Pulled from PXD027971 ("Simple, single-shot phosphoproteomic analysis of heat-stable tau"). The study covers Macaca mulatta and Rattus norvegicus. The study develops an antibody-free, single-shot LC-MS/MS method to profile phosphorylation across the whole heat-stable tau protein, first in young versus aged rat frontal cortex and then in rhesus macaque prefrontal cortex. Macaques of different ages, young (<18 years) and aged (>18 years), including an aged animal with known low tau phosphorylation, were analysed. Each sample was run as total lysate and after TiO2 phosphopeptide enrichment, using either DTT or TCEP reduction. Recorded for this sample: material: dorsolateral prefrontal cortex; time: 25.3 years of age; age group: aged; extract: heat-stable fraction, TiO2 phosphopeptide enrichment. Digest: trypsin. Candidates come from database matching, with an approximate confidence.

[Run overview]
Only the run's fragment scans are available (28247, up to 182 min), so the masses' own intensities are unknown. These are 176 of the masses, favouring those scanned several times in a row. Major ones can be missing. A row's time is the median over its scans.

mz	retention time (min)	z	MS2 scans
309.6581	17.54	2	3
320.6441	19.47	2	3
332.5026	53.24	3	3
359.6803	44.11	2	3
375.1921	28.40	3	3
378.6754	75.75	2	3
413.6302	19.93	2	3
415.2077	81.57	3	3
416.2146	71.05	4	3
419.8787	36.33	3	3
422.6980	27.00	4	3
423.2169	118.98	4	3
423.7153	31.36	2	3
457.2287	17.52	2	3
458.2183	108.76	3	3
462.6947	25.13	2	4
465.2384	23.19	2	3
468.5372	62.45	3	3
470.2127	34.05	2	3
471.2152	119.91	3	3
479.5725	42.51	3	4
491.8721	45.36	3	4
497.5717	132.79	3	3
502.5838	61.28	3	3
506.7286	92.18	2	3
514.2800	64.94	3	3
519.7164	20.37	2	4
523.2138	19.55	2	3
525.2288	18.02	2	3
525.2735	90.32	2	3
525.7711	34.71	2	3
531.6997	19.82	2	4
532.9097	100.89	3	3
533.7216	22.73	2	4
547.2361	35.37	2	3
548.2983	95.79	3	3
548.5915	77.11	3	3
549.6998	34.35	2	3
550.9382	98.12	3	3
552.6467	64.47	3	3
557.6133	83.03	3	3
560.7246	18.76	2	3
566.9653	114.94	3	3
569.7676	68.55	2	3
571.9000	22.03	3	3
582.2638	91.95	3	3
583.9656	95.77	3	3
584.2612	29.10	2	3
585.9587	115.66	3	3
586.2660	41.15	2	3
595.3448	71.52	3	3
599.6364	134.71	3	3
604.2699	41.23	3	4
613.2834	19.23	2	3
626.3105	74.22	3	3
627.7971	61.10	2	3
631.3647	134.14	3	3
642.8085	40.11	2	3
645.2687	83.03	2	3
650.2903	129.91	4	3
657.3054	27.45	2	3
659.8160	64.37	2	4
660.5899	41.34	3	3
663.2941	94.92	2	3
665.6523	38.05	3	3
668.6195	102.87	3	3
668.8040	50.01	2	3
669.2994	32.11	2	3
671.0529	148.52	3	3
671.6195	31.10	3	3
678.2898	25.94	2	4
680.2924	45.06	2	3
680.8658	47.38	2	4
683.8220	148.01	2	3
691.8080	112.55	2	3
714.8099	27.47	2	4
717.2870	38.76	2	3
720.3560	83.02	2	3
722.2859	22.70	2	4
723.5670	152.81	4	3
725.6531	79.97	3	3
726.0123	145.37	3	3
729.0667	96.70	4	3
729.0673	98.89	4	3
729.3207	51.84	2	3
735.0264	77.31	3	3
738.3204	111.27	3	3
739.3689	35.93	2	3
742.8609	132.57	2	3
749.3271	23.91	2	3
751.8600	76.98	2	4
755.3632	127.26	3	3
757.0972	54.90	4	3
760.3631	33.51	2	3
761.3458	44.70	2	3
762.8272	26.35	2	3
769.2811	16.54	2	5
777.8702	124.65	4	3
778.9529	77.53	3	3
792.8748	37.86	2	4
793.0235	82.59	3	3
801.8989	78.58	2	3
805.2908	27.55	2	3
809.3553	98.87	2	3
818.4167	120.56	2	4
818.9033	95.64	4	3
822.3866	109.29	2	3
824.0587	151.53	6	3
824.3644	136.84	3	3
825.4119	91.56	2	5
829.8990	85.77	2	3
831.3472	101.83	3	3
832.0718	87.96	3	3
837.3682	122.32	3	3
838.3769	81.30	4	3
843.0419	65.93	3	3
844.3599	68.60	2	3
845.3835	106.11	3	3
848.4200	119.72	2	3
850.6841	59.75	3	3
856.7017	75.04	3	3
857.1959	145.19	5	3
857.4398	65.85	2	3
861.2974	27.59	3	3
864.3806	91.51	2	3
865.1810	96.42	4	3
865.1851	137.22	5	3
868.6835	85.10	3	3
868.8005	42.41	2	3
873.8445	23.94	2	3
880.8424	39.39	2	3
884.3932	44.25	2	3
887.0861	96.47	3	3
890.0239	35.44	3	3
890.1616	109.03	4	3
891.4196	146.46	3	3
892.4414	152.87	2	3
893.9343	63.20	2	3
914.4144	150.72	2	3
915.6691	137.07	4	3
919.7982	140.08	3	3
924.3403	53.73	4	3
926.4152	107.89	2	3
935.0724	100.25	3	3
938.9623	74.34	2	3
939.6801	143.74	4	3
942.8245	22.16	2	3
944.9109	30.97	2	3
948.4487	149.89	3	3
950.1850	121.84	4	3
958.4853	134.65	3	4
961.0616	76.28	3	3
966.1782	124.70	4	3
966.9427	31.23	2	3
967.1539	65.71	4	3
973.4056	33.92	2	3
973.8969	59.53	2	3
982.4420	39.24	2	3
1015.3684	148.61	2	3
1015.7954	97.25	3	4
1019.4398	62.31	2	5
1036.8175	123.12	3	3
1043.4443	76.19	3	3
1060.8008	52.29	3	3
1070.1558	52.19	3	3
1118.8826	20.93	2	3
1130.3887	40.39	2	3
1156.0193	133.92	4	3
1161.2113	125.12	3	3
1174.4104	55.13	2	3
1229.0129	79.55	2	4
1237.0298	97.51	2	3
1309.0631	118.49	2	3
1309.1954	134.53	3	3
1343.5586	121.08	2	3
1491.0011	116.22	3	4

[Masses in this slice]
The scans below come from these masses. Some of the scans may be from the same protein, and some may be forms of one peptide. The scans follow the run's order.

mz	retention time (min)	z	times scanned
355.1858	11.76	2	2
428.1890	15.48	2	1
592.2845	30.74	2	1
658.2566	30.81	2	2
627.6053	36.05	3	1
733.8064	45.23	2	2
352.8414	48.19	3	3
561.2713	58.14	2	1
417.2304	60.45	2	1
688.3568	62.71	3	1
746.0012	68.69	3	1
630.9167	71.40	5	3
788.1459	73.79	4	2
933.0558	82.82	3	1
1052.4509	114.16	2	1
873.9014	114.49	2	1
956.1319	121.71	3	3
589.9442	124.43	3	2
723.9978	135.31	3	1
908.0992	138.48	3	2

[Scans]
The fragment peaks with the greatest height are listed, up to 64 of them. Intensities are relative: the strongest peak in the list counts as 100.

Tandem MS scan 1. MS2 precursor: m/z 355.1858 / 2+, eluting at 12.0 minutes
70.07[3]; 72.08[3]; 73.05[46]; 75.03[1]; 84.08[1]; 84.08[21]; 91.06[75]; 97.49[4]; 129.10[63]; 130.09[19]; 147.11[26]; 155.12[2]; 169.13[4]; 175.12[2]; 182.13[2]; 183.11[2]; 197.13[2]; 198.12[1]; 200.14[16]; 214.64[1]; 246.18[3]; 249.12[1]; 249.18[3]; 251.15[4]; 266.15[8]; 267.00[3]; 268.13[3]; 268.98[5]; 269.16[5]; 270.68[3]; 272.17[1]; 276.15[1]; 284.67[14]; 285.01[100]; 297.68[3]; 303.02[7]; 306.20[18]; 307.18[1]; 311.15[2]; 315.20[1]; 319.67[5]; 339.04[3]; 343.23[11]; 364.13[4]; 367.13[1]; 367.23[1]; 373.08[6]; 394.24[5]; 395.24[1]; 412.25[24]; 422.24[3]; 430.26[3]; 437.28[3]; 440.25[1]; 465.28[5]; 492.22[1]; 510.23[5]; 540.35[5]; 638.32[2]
Explained peaks: y_1 +R (175.12), y_2 +P (272.17), y_6 (638.32), y_6^2+ (319.67), b_3 +APP (266.15), y_6-NH3^2+ (311.15), immonium P (70.07)
Rank 1: APPGDPR
Assignment confidence: low, 40%
Source protein: Ankyrin repeat domain-containing protein 16 (Ankrd16, Q499M5, Rattus norvegicus), if the peptide is right

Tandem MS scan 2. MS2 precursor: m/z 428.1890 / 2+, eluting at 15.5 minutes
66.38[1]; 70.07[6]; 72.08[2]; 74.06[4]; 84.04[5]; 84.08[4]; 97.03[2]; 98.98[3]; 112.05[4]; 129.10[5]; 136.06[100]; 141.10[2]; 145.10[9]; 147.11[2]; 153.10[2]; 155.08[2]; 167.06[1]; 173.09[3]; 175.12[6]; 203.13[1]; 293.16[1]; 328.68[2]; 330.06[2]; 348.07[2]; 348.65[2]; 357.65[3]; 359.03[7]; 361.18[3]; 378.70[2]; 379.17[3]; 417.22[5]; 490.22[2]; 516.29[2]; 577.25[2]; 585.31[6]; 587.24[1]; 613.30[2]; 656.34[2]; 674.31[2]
Explained peaks: y_1 +R (175.12), y_3 +NQ (417.22), y_4 +V (516.29), b_2 +TA (173.09), y_5-H3PO4 (585.31), y_5-H3PO4^2+ (293.16), y_6-H3PO4 (656.34), y_6-H3PO4^2+ (328.68), b_2-H2O (155.08), a_1 (74.06), a_2 (145.10), immonium V (72.08), immonium Q-NH3 (84.04)
Rank 1: TAS[Phospho]VNQR
Assignment confidence: very high, 99%
Source protein: Abl interactor 2 (ABI2, F6YV41)

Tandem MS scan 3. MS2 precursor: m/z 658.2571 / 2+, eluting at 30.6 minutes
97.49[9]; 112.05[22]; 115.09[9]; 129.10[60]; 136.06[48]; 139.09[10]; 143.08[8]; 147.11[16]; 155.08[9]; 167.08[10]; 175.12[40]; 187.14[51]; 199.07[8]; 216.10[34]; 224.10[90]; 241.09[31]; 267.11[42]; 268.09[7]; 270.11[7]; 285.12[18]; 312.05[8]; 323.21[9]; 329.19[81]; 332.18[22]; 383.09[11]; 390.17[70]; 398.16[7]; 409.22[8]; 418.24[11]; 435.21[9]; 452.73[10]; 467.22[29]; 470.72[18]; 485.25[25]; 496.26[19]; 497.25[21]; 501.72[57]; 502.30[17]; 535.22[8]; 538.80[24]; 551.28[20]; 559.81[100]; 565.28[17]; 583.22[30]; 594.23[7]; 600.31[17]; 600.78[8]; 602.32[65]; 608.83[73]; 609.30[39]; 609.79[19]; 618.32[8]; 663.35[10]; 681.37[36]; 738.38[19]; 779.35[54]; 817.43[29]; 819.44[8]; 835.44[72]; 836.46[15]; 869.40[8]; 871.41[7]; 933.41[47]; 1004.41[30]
Explained peaks: y_1 +R (175.12), y_3 +PG (329.19), y_5 +SS[Phospho] (583.22), y_7 +PV (779.35), y_7^2+ (390.17), y_9 +PG (933.41), y_9^2+ (467.22), b_2 +NT (216.10), b_3 +S[Phospho] (383.09), y_5-H3PO4 (485.25), y_7-H3PO4 (681.37), y_8-H3PO4 (738.38), y_9-H3PO4 (835.44), y_10-H3PO4^2+ (501.72), b_2-NH3 (199.07), b_3-H3PO4 (285.12)
Rank 1: NTS[Phospho]PGPVSS[Phospho]PGR
Assignment confidence: moderate, 75%
Next best: NTS[Phospho]PGPVS[Phospho]SPGR - very low, 20%
Too few site-determining ions to place the modification firmly.
Source protein: Proline rich 36 (PRR36, F7AVI8)

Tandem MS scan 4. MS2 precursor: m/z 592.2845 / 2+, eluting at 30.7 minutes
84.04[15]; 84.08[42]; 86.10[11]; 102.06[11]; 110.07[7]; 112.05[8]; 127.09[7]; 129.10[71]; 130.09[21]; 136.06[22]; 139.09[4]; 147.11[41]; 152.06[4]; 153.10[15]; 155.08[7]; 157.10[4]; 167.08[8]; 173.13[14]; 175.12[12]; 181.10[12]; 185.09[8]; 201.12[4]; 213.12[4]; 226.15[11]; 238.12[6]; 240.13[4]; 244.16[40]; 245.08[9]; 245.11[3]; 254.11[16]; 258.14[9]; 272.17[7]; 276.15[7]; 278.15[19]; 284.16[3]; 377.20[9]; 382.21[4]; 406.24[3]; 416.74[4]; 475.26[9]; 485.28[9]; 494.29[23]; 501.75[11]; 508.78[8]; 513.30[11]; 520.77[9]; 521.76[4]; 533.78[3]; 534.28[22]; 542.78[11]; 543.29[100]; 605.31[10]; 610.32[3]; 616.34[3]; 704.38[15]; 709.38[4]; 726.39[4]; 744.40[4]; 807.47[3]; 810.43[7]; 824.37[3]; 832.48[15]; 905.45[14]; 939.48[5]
Explained peaks: y_1 +K (147.11), y_2 +E (276.15), y_3 +T (377.20), y_5 +EV (605.31), y_6 +V (704.38), y_7 +K (832.48), y_7^2+ (416.74), y_9^2+ +PS (508.78), y_1-H2O (129.10), y_1-NH3 (130.09), y_2-H2O (258.14), b_2-H3PO4 (167.08), b_3-H3PO4 (254.11), b_4-H3PO4 (382.21), b_6-H3PO4 (610.32), b_7-H3PO4 (709.38), b_8-H3PO4 (810.43), b_9-H3PO4 (939.48), precursor-H3PO4^2+ (543.29), immonium E-H2O (84.04), immonium K-NH3 (84.08), immonium E (102.06)
Rank 1: S[Phospho]PSKVEVTEK
Assignment confidence: high, 95%
Source protein: C2 domain-containing protein 2-like (C2CD2L, F6TXG0)

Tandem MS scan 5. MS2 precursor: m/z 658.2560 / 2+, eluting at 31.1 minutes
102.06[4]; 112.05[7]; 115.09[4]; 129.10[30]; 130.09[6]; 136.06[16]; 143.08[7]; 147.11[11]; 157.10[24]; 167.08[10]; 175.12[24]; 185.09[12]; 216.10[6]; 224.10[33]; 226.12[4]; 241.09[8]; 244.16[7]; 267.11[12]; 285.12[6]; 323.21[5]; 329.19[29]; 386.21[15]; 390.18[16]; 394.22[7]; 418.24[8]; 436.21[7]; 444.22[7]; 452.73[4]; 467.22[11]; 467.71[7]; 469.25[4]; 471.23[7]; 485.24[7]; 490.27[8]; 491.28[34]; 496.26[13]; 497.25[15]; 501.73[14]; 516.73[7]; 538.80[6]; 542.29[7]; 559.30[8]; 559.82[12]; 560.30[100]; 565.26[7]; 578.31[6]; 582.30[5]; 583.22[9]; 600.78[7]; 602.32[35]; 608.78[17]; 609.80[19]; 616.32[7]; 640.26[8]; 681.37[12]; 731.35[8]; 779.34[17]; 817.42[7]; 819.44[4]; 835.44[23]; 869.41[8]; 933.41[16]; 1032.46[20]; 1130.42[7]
Explained peaks: y_1 +R (175.12), y_3 +PG (329.19), y_5 +SS[Phospho] (583.22), y_7 +PV (779.34), y_7^2+ (390.18), y_9 +PG (933.41), b_2 +NT (216.10), y_5-H3PO4 (485.24), y_7-H3PO4 (681.37), y_9-H3PO4 (835.44), y_10-H3PO4^2+ (501.73), b_3-H3PO4 (285.12)
Rank 1: NTS[Phospho]PGPVSS[Phospho]PGR
Assignment confidence: moderate, 80%
Next best: NTS[Phospho]PGPVS[Phospho]SPGR - very low, 20%
Too few site-determining ions to place the modification firmly.
Source protein: Proline rich 36 (PRR36, F7AVI8)

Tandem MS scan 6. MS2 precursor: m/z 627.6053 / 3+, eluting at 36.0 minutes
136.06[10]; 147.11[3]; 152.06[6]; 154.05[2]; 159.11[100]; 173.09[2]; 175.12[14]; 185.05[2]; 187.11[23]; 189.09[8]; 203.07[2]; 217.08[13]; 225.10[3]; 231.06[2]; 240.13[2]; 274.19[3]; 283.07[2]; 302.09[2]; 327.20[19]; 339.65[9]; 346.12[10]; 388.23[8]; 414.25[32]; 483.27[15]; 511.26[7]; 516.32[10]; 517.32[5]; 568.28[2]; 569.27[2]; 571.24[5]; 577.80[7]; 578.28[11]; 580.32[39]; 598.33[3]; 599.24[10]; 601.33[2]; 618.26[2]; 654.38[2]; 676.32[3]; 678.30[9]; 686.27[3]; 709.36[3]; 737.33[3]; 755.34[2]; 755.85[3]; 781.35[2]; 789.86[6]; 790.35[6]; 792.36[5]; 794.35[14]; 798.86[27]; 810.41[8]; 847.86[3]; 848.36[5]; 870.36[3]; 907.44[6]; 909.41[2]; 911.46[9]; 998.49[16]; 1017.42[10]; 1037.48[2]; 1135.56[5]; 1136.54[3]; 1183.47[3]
Explained peaks: y_1 +R (175.12), y_4 +PAA (414.25), y_6 +PS[Phospho] (678.30), y_6^2+ (339.65), y_16^2+ (847.86), b_2 +SV (187.11), y_5-H3PO4 (483.27), y_6-H3PO4 (580.32), y_7-H3PO4 (709.36), y_8-H3PO4 (810.41), y_9-H3PO4 (911.46), y_10-H3PO4 (998.49), y_11-H3PO4 (1135.56), y_11-H3PO4^2+ (568.28), y_13-H3PO4^2+ (676.32), y_15-H3PO4^2+ (755.34), y_16-H3PO4^2+ (798.86), a_2 (159.11), int(ST) (189.09), int(SE) (217.08), int(HS) (225.10), int(PAA) (240.13), y_15-H3PO4^2+ isotope (755.85)
Rank 1: SVSSASEHSTTEPS[Phospho]PAAR
Assignment confidence: very high, 99%
Source protein: Proline rich 36 (PRR36, F7AVI8)

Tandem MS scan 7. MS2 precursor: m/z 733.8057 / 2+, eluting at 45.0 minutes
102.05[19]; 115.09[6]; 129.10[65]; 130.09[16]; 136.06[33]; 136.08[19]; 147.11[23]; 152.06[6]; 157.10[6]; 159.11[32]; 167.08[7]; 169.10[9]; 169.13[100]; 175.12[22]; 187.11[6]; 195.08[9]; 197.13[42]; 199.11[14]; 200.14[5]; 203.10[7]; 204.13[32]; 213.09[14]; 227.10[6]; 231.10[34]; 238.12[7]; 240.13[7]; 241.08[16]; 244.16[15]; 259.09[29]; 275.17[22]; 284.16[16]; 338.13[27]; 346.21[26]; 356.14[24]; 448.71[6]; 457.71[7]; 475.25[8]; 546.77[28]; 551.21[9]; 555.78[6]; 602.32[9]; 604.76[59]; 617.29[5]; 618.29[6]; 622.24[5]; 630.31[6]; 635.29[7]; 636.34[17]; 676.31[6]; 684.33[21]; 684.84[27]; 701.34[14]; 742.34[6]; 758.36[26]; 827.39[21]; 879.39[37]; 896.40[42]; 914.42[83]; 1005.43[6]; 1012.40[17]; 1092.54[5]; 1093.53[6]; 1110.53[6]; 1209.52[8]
Explained peaks: y_1 +K (147.11), y_2 +G (204.13), y_3 +A (275.17), y_4 +A (346.21), y_5 +E (475.25), y_7 +PE (701.34), y_8 +G (758.36), y_10 +SS[Phospho] (1012.40), y_12^2+ +PV (604.76), b_2 +EE (259.09), b_3 +P (356.14), y_1-H2O (129.10), y_1-NH3 (130.09), y_2-NH3 (187.11), y_9-H3PO4 (827.39), y_10-H3PO4 (914.42), y_10-H3PO4^2+ (457.71), y_12-H3PO4 (1110.53), y_12-H3PO4^2+ (555.78), b_2-H2O (241.08), b_3-H2O (338.13), a_1 (102.05), a_2 (231.10), int(PV-CO) (169.13), int(PV) (197.13), int(EP-CO) (199.11), int(EP) (227.10), int(PVS) (284.16)
Rank 1: EEPVSS[Phospho]GPEEAAGK
Assignment confidence: high, 90%
Next best: EEPVS[Phospho]SGPEEAAGK - very low, 10%
Too few site-determining ions to place the modification firmly.
Source protein: Nucleolar protein 56 (NOP56, F6R553)

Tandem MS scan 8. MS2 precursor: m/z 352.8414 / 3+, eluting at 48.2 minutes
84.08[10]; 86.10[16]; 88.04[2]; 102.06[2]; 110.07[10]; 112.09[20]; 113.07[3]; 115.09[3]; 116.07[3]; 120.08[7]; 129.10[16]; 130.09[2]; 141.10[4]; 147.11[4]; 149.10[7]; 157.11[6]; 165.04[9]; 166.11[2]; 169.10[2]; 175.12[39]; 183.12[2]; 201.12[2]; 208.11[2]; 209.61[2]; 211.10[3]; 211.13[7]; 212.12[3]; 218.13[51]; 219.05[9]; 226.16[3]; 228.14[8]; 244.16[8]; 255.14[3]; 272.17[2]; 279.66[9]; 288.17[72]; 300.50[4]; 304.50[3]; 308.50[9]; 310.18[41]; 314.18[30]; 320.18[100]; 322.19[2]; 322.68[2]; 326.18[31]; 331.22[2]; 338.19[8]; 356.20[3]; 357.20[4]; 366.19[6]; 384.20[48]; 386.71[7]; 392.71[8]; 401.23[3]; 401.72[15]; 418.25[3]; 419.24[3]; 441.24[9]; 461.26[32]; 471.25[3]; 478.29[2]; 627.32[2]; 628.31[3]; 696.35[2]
Explained peaks: y_1 +R (175.12), y_2 +R (331.22), y_2^2+ (166.11), y_3 +F (478.29), y_4^2+ +P (288.17), b_2 +RA (228.14), y_1-H2O (157.11), y_3-NH3 (461.26), y_4-NH3^2+ (279.66), y_5-H3PO4^2+ (322.68), y_7-H3PO4^2+ (401.72), b_4-H3PO4 (384.20), b_6-H3PO4 (628.31), b_7-H3PO4^2+ (392.71), precursor-H3PO4^3+ (320.18), int(PFR) (401.23), immonium R-NH3 (112.09), immonium F (120.08)
Rank 1: RASS[Phospho]PFRR
Assignment confidence: high, 95%
Source protein: Nucleolar and coiled-body phosphoprotein 1 (NOLC1, H9G1U0)

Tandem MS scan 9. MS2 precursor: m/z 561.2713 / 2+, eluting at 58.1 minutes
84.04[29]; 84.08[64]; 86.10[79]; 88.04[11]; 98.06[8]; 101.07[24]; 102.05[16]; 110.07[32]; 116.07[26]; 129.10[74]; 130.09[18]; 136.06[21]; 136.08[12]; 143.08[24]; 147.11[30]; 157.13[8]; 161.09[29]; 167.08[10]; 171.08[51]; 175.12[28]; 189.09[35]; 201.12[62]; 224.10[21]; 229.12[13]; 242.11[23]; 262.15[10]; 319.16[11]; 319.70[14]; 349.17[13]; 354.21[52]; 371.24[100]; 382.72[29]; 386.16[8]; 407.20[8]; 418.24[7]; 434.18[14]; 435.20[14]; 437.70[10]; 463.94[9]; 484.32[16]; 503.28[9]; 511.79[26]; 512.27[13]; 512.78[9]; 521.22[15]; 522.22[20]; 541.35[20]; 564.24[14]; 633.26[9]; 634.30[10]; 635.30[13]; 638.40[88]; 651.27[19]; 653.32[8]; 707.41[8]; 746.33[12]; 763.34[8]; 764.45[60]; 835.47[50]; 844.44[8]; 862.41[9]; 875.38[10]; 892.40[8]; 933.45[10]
Explained peaks: y_1 +R (175.12), y_2 +S (262.15), b_3 +QKP (354.21), b_4 +S[Phospho] (521.22), b_5 +L (634.30), b_6 +E (763.34), a_1 (101.07), immonium E-H2O (84.04), immonium K-NH3 (84.08), immonium L/I (86.10), immonium E (102.05)
Rank 1: QKPS[Phospho]LEPSR
Assignment confidence: high, 90%
Source protein: Beta-1,4-N-acetylgalactosaminyltransferase (B4GALNT3, F6R451)

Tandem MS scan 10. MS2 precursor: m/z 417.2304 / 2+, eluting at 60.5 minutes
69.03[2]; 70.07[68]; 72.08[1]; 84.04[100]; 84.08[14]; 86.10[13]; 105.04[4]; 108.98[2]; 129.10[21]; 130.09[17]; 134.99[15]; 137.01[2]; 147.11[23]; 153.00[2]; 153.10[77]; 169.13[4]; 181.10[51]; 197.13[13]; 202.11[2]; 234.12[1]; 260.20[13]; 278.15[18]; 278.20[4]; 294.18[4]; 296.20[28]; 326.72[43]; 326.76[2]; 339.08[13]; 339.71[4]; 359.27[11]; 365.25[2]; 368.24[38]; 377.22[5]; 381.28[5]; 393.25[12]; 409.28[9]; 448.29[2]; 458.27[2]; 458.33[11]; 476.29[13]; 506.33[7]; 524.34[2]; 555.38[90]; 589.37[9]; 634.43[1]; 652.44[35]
Explained peaks: y_1 +K (147.11), y_2 +I (260.20), y_3 +V (359.27), y_4 +V (458.33), y_5 +P (555.38), y_5^2+ (278.20), y_6 +P (652.44), y_6^2+ (326.72), y_1-H2O (129.10), y_1-NH3 (130.09), b_2-H3PO4 (181.10), b_3-H3PO4 (278.15), b_4-H3PO4 (377.22), b_5-H3PO4 (476.29), b_6-H3PO4 (589.37), precursor-H3PO4^2+ (368.24), int(PV-CO) (169.13), int(PV) (197.13), int(PPV) (294.18), int(PVV) (296.20), int(PPVV) (393.25), int(PVVI) (409.28), int(PPVVI) (506.33), immonium P (70.07), immonium V (72.08), immonium K-NH3 (84.08), immonium L/I (86.10)
Rank 1: T[Phospho]PPVVIK
Assignment confidence: very high, 99%
Source protein: Synapse-associated protein 1 (SYAP1, G7NSB4)

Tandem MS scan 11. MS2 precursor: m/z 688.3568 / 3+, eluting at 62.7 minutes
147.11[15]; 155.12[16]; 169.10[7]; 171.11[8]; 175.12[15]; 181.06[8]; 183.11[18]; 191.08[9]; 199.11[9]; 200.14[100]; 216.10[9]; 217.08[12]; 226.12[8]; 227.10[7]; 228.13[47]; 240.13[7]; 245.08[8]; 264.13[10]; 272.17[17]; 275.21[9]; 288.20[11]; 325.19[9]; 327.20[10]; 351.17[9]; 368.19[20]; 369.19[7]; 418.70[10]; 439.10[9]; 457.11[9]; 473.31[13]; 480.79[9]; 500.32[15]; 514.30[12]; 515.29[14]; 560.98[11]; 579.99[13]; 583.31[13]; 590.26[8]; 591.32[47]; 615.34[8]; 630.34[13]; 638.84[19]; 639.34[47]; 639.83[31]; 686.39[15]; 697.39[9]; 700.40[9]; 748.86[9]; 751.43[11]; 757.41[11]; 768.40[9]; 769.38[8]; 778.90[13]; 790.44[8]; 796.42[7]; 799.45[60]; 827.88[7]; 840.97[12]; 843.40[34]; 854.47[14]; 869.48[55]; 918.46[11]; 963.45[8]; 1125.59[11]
Explained peaks: y_1 +K (147.11), y_2 +K (275.21), y_4 +PT (473.31), y_13^2+ (700.40), y_15^2+ +PT (799.45), y_17^2+ +GT[Phospho] (918.46), b_2 +NL (228.13), y_15-H2O^2+ (790.44), y_16-H3PO4^2+ (840.97), y_17-H3PO4^2+ (869.48), b_4-H3PO4 (368.19), b_13-H3PO4^2+ (639.83), a_2 (200.14), int(PTK) (327.20)
Rank 1: NLGT[Phospho]PTSSTPRPSITPTKK
Assignment confidence: high, 90%
Source protein: C2 domain-containing protein 2-like (C2CD2L, F6TXG0)

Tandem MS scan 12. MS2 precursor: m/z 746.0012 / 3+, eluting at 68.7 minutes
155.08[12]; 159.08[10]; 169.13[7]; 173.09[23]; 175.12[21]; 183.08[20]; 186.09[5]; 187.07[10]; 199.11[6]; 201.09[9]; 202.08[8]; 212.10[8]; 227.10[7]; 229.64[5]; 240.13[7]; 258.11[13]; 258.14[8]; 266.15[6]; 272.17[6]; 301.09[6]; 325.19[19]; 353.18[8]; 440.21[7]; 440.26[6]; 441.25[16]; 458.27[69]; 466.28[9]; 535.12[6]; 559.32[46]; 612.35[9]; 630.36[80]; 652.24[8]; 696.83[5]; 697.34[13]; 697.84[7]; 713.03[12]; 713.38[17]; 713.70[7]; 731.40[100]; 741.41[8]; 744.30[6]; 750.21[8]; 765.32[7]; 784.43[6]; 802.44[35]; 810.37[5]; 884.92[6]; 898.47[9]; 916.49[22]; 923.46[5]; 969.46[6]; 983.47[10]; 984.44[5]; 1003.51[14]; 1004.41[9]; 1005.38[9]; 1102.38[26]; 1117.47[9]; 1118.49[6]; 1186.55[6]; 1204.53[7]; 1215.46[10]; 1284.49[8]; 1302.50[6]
Explained peaks: y_1 +R (175.12), y_4 +PSV (458.27), y_4^2+ (229.64), y_5 +T (559.32), y_6 +A (630.36), y_7 +T (731.40), y_8 +A (802.44), y_9 +N (916.49), y_10 +S (1003.51), b_2 +EA (201.09), b_3 +G (258.11), y_4-H2O (440.26), y_4-NH3 (441.25), y_6-H2O (612.35), y_8-H2O (784.43), y_9-H2O (898.47), b_2-H2O (183.08), b_4-H2O (353.18), b_5-H3PO4 (440.21), b_10-H2O (1102.38), b_11-H2O (1215.46), b_12-H2O (1302.50), b_12-NH3^2+ (652.24), b_14-H2O^2+ (744.30), a_2 (173.09), precursor^2+ (1118.49), int(NA) (186.09), int(TP) (199.11), int(SN) (202.08)
Rank 1: EAGLS[Phospho]QSHDDLSNATATPSVR
Assignment confidence: low, 55%
Next best: EAGLSQS[Phospho]HDDLSNATATPSVR - low, 45%
Too few site-determining ions to place the modification firmly.
Source protein: C2 domain-containing protein 2-like (C2CD2L, F6TXG0)

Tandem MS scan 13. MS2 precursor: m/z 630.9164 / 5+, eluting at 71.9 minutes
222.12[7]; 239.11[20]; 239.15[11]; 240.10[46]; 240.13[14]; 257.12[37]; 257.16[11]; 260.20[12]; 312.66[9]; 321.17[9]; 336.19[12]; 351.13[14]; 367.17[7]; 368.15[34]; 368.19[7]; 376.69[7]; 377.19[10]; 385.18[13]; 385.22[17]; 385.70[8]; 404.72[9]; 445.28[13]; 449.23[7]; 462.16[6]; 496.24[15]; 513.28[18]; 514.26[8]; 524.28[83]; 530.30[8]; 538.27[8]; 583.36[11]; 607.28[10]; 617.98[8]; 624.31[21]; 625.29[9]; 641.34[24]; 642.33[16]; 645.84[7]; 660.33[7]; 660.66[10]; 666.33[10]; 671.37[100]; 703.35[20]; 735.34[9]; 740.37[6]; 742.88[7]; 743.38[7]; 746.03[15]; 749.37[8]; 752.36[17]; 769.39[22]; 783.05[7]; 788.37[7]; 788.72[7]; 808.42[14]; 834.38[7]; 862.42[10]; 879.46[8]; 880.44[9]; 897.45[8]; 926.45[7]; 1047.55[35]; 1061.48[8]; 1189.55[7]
Explained peaks: y_2 +LK (260.20), y_4 +GQ (445.28), y_6 +PE (671.37), y_6^2+ (336.19), y_7 +H (808.42), y_7^2+ (404.72), y_8 +A (879.46), y_10 +PA (1047.55), y_10^2+ (524.28), y_12^2+ +KD (645.84), y_14^2+ +GH (742.88), y_15^3+ +Q (538.27), y_18^3+ +QQQ (666.33), b_2 +KQ (257.16), b_3 +Q (385.22), b_4 +Q (513.28), b_5 +Q (641.34), b_5^2+ (321.17), b_6 +Q (769.39), b_7 +Q (897.45), b_7^2+ (449.23), y_16-NH3^2+ (862.42), y_17-NH3^2+ (926.45), b_2-H2O (239.15), b_2-NH3 (240.13), b_3-NH3 (368.19), b_4-NH3 (496.24), b_5-NH3 (624.31), b_5-NH3^2+ (312.66), b_6-NH3 (752.36), b_6-NH3^2+ (376.69), b_7-NH3 (880.44), int(QQ) (257.12), int(PAAH) (377.19), int(QQQ) (385.18), y_14^2+ isotope (743.38)
Rank 1: KQQQQQQQQQQQQGHKDPAAHPEGQLK selected as M+1
Assignment confidence: moderate, 65%
Next best: KQQQQQQQQQ[Deamidated]QQQGHKDPAAHPEGQLK - very low, 5%
Source protein: Nucleobindin-1 (NUCB1, F6ZVE3), if the peptide is right

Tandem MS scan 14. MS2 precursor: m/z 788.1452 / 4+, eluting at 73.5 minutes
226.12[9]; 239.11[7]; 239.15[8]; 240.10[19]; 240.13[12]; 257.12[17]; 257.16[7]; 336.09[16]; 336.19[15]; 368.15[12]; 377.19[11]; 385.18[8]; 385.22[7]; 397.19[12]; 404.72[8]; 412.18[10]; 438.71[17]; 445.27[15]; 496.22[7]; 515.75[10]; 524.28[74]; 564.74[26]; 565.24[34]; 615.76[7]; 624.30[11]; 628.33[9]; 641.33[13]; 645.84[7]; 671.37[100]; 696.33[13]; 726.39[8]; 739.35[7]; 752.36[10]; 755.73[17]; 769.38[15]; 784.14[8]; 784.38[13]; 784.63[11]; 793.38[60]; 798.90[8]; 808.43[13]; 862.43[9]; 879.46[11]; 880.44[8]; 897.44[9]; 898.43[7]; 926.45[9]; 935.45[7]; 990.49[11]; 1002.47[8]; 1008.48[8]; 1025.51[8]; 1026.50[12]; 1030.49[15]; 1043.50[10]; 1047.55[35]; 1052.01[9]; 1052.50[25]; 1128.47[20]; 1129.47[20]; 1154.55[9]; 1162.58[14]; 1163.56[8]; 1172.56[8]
Explained peaks: y_4 (445.27), y_6 +PE (671.37), y_6^2+ (336.19), y_7 +H (808.43), y_7^2+ (404.72), y_8 +A (879.46), y_10 +PA (1047.55), y_10^2+ (524.28), y_11 +D (1162.58), y_12^2+ +K (645.84), b_2 +KQ (257.16), b_3 +Q (385.22), b_5 +QQ (641.33), b_6 +Q (769.38), b_7 +Q (897.44), b_8 +Q (1025.51), b_17^2+ (1052.01), y_8-NH3 (862.43), y_17-NH3^2+ (926.45), y_18-NH3^2+ (990.49), b_2-H2O (239.15), b_2-NH3 (240.13), b_5-NH3 (624.30), b_6-NH3 (752.36), b_8-NH3 (1008.48), b_11-H2O^2+ (696.33), b_17-NH3^2+ (1043.50), int(QQ) (257.12), int(PAAH) (377.19), int(QQQ) (385.18), int(PEGQ) (412.18)
Rank 1: KQQQQQQQQQQQQGHKDPAAHPEGQLK
Assignment confidence: very high, 99%
Source protein: Nucleobindin-1 (NUCB1, F6ZVE3)

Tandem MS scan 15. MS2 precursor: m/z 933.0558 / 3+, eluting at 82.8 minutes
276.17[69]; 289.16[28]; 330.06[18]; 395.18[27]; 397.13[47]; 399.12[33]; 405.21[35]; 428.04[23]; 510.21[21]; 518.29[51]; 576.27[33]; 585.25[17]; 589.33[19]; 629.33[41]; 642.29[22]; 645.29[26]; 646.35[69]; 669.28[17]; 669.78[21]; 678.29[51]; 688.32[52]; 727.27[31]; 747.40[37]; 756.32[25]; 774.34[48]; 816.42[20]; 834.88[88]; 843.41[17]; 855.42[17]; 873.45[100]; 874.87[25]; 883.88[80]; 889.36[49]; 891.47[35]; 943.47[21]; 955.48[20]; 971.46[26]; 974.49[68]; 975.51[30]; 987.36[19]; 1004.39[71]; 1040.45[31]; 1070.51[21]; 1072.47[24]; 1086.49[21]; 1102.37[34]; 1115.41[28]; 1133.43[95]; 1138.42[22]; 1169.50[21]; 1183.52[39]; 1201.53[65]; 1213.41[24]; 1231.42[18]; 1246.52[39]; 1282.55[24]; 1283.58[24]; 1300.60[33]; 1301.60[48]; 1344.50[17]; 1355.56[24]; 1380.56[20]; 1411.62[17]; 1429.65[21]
Explained peaks: y_2 +TR (276.17), y_3 +E (405.21), y_4 +L (518.29), y_5 +A (589.33), y_6 +G (646.35), y_7 +T (747.40), y_10 +TGS[Phospho] (1072.47), y_24^2+ (1355.56), b_6 (688.32), b_10 (1086.49), b_11 +D (1201.53), b_12 +V (1300.60), b_13 +E (1429.65), y_6-NH3 (629.33), y_8-H3PO4 (816.42), y_9-H3PO4 (873.45), y_10-H3PO4 (974.49), b_11-H2O (1183.52), b_12-NH3 (1283.58), b_12-NH3^2+ (642.29), b_13-H2O (1411.62), b_12 isotope (1301.60)
Rank 1: SDISERPSVDDVES[Phospho]ETGS[Phospho]TGALETR
Assignment confidence: high, 90%
Next best: SDISERPSVDDVES[Phospho]ET[Phospho]GSTGALETR - very low, 5%
Too few site-determining ions to place the modification firmly.
Source protein: C2 domain-containing protein 2-like (C2CD2L, F6TXG0)

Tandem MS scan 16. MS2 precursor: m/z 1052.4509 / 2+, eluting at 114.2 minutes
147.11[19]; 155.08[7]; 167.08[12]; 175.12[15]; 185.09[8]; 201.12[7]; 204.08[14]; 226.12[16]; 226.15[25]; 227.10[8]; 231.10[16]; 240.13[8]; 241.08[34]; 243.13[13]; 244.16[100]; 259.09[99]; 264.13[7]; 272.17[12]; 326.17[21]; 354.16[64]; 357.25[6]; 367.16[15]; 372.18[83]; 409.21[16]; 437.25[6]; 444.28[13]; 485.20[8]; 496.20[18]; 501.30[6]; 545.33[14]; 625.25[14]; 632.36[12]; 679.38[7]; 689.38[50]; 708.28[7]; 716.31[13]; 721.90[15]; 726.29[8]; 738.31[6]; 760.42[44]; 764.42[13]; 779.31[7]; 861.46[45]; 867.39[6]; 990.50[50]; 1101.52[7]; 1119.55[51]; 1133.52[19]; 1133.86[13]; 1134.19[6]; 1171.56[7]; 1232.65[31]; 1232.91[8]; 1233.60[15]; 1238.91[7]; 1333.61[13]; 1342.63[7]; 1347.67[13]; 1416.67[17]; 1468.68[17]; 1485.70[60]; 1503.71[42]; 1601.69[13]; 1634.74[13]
Explained peaks: y_1 +K (147.11), y_2 +P (244.16), y_3 +L (357.25), y_4 +S (444.28), y_5 +T (545.33), y_6 +S (632.36), y_7 +G (689.38), y_8 +A (760.42), y_9 +T (861.46), y_10 +E (990.50), y_11 +E (1119.55), y_15 (1601.69), b_2 +EE (259.09), b_3 +L (372.18), y_2-H2O (226.15), y_14-H3PO4 (1416.67), y_15-H3PO4 (1503.71), y_16-H3PO4 (1634.74), b_2-H2O (241.08), b_3-H2O (354.16), b_4-H2O (485.20), a_2 (231.10), int(SL) (201.12), int(EL) (243.13)
Rank 1: EELMSS[Phospho]DLEETAGSTSLPK
Assignment confidence: high, 85%
Next best: EELMS[Phospho]SDLEETAGSTSLPK - very low, 15%
Too few site-determining ions to place the modification firmly.
Source protein: Nucleolar protein 56 (NOP56, F6R553)

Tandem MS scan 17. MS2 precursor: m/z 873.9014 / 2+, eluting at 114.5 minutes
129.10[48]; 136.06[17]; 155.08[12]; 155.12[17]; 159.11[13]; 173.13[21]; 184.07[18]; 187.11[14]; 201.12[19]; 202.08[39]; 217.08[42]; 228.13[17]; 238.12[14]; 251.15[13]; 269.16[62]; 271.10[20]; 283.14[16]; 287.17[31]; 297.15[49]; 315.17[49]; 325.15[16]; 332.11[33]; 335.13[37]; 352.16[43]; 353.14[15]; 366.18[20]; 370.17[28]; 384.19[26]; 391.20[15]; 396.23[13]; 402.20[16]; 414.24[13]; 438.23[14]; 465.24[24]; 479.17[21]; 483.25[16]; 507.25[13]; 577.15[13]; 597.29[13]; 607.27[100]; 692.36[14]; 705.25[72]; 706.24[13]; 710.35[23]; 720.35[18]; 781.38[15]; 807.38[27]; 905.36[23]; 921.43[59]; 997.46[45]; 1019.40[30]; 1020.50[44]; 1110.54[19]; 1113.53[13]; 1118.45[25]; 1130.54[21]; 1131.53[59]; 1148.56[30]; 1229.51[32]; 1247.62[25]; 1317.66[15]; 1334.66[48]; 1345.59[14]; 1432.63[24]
Explained peaks: y_4 (577.15), y_5 +K (705.25), y_7 +SI (905.36), y_8 +N (1019.40), y_11 +VQV (1345.59), y_12 +S (1432.63), b_3 +GGS (202.08), b_4 +I (315.17), b_5 +S (402.20), y_2-H3PO4 (217.08), y_3-H3PO4 (332.11), y_4-H3PO4 (479.17), y_5-H3PO4 (607.27), y_6-H3PO4 (720.35), y_7-H3PO4 (807.38), y_8-H3PO4 (921.43), y_9-H3PO4 (1020.50), y_10-H3PO4 (1148.56), y_10-NH3 (1229.51), y_11-H3PO4 (1247.62), y_12-H3PO4 (1334.66), b_3-H2O (184.07), b_4-H2O (297.15), b_5-H2O (384.19), b_6-H2O (483.25), a_4 (287.17), int(SV-CO) (159.11), int(SI-CO) (173.13), int(SV) (187.11), int(SI) (201.12), int(VQ) (228.13), int(KFD) (391.20)
Rank 1: GGSISVQVNSIKFDS[Phospho]E
Assignment confidence: very high, 99%
Source protein: Nucleolar and coiled-body phosphoprotein 1 (NOLC1, H9G1U0)

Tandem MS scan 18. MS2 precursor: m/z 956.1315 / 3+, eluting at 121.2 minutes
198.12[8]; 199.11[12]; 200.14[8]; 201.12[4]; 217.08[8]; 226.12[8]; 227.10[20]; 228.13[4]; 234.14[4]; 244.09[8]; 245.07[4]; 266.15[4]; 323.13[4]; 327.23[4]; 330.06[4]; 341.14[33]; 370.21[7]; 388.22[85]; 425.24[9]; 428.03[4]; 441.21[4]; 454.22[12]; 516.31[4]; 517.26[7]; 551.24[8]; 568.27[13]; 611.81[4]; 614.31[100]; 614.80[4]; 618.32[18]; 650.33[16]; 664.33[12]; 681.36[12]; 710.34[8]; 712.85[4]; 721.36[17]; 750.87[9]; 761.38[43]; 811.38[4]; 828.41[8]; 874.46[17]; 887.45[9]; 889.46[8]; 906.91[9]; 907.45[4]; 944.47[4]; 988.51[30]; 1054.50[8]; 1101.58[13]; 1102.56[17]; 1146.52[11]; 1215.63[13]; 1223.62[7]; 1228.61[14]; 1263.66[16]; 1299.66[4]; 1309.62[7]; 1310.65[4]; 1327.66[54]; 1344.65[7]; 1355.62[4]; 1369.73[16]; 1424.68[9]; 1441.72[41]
Explained peaks: y_2 +SK (234.14), y_4 +PG (388.22), y_5 +E (517.26), y_6 +P (614.31), y_7 +F (761.38), y_8 +L (874.46), y_9 +N (988.51), y_10 +L (1101.58), y_11 +N (1215.63), y_13 +PE (1441.72), y_13^2+ (721.36), b_3 +KVV (327.23), b_6 +GSM[Oxidation] (618.32), b_9 +PTA (887.45), b_10 +G (944.47), y_4-H2O (370.21), y_13-NH3 (1424.68), b_14-H3PO4^2+ (614.80), b_15-H3PO4 (1327.66), b_15-H3PO4^2+ (664.33), b_16-H3PO4^2+ (712.85), int(PT) (199.11), int(NL-CO) (200.14), int(PE) (227.10), int(NL) (228.13), int(EN) (244.09), int(PEN-H2O) (323.13), int(PEN) (341.14), int(PENL) (454.22), int(PENLN) (568.27), int(PENLNL) (681.36)
Rank 1: KVVGSM[Oxidation]PTAGSAGS[Phospho]VPENLNLFPEPGSK
Assignment confidence: moderate, 65%
Next best: KVVGSM[Oxidation]PTAGS[Phospho]AGSVPENLNLFPEPGSK - very low, 30%
Too few site-determining ions to place the modification firmly.
Source protein: Small ArfGAP2 (SMAP2, G7MGA8)

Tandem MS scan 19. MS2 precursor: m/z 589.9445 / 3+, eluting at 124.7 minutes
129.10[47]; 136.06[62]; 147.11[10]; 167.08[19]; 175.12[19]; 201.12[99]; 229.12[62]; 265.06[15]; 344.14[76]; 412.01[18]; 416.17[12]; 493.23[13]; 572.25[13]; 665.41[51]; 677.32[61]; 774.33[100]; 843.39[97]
Explained peaks: y_1 +R (175.12), y_5 (493.23), y_7 +PS (677.32), b_2 +DL (229.12), b_3 +D (344.14), y_9-H3PO4 (843.39), a_2 (201.12), int(PS[Phospho]) (265.06), int(PSSSG) (416.17)
Rank 1: DLDLLASVPS[Phospho]PSSSGSR
Assignment confidence: high, 85%
Source protein: Small ArfGAP2 (SMAP2, G7MGA8)

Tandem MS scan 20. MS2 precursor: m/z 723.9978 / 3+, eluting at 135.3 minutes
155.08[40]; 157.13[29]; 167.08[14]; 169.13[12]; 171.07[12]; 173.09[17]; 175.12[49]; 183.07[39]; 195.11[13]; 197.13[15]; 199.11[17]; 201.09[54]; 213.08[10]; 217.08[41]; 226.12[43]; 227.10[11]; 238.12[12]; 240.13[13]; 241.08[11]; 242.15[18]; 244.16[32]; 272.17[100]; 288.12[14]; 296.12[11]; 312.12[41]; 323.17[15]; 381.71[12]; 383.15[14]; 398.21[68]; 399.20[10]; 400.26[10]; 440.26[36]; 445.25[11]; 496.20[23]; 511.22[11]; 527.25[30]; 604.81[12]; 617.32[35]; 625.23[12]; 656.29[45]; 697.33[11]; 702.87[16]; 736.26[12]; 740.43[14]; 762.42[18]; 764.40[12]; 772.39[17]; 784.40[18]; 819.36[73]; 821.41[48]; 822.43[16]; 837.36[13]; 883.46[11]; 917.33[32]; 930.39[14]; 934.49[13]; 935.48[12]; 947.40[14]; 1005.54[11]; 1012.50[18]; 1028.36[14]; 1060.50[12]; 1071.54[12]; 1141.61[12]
Explained peaks: y_1 +R (175.12), y_2 +P (272.17), y_5 +EGS[Phospho] (625.23), y_7 +YE (917.33), b_3 +ALG (242.15), b_9 (784.40), b_10 +V (883.46), b_11 +E (1012.50), y_4-H3PO4 (398.21), y_5-H3PO4 (527.25), y_6-H3PO4 (656.29), y_6-H2O (736.26), y_7-H3PO4 (819.36), y_8-H3PO4 (947.40), y_8-NH3 (1028.36), y_9-H3PO4 (1060.50), a_2 (157.13), int(GPA) (226.12), int(PAA) (240.13)
Rank 1: ALGPAATMAVELQYEEGS[Phospho]PR
Assignment confidence: very high, 99%
Source protein: C2 domain-containing protein 2-like (C2CD2L, F6TXG0)

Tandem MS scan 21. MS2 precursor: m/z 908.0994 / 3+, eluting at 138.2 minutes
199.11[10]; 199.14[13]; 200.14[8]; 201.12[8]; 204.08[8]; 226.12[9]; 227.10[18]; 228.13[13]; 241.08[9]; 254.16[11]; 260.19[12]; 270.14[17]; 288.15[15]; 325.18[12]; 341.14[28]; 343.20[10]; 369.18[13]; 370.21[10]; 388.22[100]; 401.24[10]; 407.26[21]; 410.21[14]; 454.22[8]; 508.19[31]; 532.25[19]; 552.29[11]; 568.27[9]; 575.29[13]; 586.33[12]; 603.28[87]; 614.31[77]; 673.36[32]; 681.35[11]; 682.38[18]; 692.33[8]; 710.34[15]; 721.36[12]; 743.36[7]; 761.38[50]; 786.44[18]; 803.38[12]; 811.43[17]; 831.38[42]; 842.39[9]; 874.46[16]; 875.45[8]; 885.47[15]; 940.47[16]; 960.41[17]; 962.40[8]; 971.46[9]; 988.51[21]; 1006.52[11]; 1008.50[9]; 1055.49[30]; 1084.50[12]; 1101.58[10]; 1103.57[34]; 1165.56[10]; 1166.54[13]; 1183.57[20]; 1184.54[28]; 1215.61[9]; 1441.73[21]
Explained peaks: y_4 (388.22), y_6 +PE (614.31), y_7 +F (761.38), y_8 +L (874.46), y_9 +N (988.51), y_10 +L (1101.58), y_11 +N (1215.61), y_13 +PE (1441.73), y_13^2+ (721.36), b_2 +VV (199.14), b_4 +GS (343.20), y_4-H2O (370.21), b_4-H2O (325.18), b_13-H3PO4 (1084.50), b_14-H3PO4 (1183.57), int(PTA) (270.14), int(PEN) (341.14), int(PENL) (454.22), int(PENLN) (568.27), int(PENLNL) (681.35)
Rank 1: VVGSMPTAGSAGS[Phospho]VPENLNLFPEPGSK
Assignment confidence: very low, 30%
Next best: VVGSMPTAGS[Phospho]AGSVPENLNLFPEPGSK - very low, 30%; VVGSMPT[Phospho]AGSAGSVPENLNLFPEPGSK - very low, 25%
Too few site-determining ions to place the modification firmly.
Source protein: Small ArfGAP2 (SMAP2, G7MGA8)

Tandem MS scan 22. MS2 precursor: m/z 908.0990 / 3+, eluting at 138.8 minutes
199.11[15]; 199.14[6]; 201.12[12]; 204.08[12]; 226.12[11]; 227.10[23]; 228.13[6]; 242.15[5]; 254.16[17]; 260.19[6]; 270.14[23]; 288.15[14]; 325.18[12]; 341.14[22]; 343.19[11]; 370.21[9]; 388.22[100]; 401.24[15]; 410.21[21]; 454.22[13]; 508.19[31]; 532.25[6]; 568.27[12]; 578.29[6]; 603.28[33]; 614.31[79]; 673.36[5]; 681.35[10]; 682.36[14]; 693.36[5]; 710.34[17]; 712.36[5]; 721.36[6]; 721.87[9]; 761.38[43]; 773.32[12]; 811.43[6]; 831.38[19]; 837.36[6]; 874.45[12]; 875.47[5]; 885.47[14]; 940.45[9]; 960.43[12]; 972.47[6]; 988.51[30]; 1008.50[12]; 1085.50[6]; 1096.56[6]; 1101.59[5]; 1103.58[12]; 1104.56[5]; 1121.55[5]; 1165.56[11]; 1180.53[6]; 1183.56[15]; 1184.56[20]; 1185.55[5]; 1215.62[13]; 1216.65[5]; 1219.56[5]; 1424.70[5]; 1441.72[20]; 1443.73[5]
Explained peaks: y_4 (388.22), y_6 +PE (614.31), y_7 +F (761.38), y_8 +L (874.45), y_9 +N (988.51), y_10 +L (1101.59), y_11 +N (1215.62), y_13 +PE (1441.72), y_13^2+ (721.36), b_2 +VV (199.14), b_4 +GS (343.19), y_4-H2O (370.21), y_13-NH3 (1424.70), y_13-H2O^2+ (712.36), b_4-H2O (325.18), b_11-H3PO4 (940.45), b_14-H3PO4 (1183.56), int(PT) (199.11), int(PE) (227.10), int(NL) (228.13), int(PTA) (270.14), int(PEN) (341.14), int(PENL) (454.22), int(PENLN) (568.27), int(PENLNL) (681.35), y_13^2+ isotope (721.87), b_14-H3PO4 isotope (1184.56)
Rank 1: VVGSMPTAGS[Phospho]AGSVPENLNLFPEPGSK
Assignment confidence: very low, 35%
Next best: VVGSMPT[Phospho]AGSAGSVPENLNLFPEPGSK - very low, 25%; VVGSMPTAGSAGS[Phospho]VPENLNLFPEPGSK - very low, 20%; VVGS[Phospho]MPTAGSAGSVPENLNLFPEPGSK - very low, 5%
Too few site-determining ions to place the modification firmly.
Source protein: Small ArfGAP2 (SMAP2, G7MGA8)

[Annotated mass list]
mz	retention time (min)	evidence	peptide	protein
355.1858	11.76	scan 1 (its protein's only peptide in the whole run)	APPGDPR (only a guess)	Ankrd16, if the peptide is right (rests on one peptide)
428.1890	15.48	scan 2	TAS[Phospho]VNQR	ABI2
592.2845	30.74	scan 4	S[Phospho]PSKVEVTEK	C2CD2L
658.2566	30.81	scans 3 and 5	NTS[Phospho]PGPVSS[Phospho]PGR (site uncertain)	PRR36
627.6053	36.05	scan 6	SVSSASEHSTTEPS[Phospho]PAAR	PRR36
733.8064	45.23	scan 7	EEPVSS[Phospho]GPEEAAGK (site uncertain)	NOP56
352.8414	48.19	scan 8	RASS[Phospho]PFRR	NOLC1
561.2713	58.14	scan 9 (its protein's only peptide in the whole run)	QKPS[Phospho]LEPSR	B4GALNT3 (rests on one peptide)
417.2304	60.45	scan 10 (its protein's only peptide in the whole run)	T[Phospho]PPVVIK	SYAP1 (rests on one peptide)
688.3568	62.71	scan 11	NLGT[Phospho]PTSSTPRPSITPTKK	C2CD2L
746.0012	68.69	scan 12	EAGLS[Phospho]QSHDDLSNATATPSVR (site uncertain)	C2CD2L
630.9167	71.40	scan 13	KQQQQQQQQQQQQGHKDPAAHPEGQLK selected as M+1 (uncertain)	NUCB1, if the peptide is right
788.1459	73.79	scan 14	KQQQQQQQQQQQQGHKDPAAHPEGQLK	NUCB1
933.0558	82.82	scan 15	SDISERPSVDDVES[Phospho]ETGS[Phospho]TGALETR (site uncertain)	C2CD2L
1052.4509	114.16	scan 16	EELMSS[Phospho]DLEETAGSTSLPK (site uncertain)	NOP56
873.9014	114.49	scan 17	GGSISVQVNSIKFDS[Phospho]E	NOLC1
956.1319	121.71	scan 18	KVVGSM[Oxidation]PTAGSAGS[Phospho]VPENLNLFPEPGSK (site uncertain)	SMAP2
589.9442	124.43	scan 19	DLDLLASVPS[Phospho]PSSSGSR	SMAP2
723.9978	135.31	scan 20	ALGPAATMAVELQYEEGS[Phospho]PR	C2CD2L
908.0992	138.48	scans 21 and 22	VVGSMPTAGS[Phospho]AGSVPENLNLFPEPGSK (site uncertain)	SMAP2

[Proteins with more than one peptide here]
- Scans 3, 5 and 6: 2 peptides of Proline rich 36 (PRR36, F7AVI8). These scans cover residues 107-118 and 207-224 of its 1326 residues.
- Scans 4, 11, 12, 15 and 20: 5 peptides of C2 domain-containing protein 2-like (C2CD2L, F6TXG0). These scans cover residues 394-432, 468-477, 606-630 and 656-676 of its 706 residues.
- Scans 7 and 16: 2 peptides of Nucleolar protein 56 (NOP56, F6R553). These scans cover residues 515-533 and 565-578 of its 594 residues.
- Scans 8 and 17: 2 peptides of Nucleolar and coiled-body phosphoprotein 1 (NOLC1, H9G1U0). These scans cover residues 625-632 and 689-704 of its 704 residues.
- Scans 18, 19, 21 and 22: 3 peptides of Small ArfGAP2 (SMAP2, G7MGA8). These scans cover residues 210-254 of its 429 residues.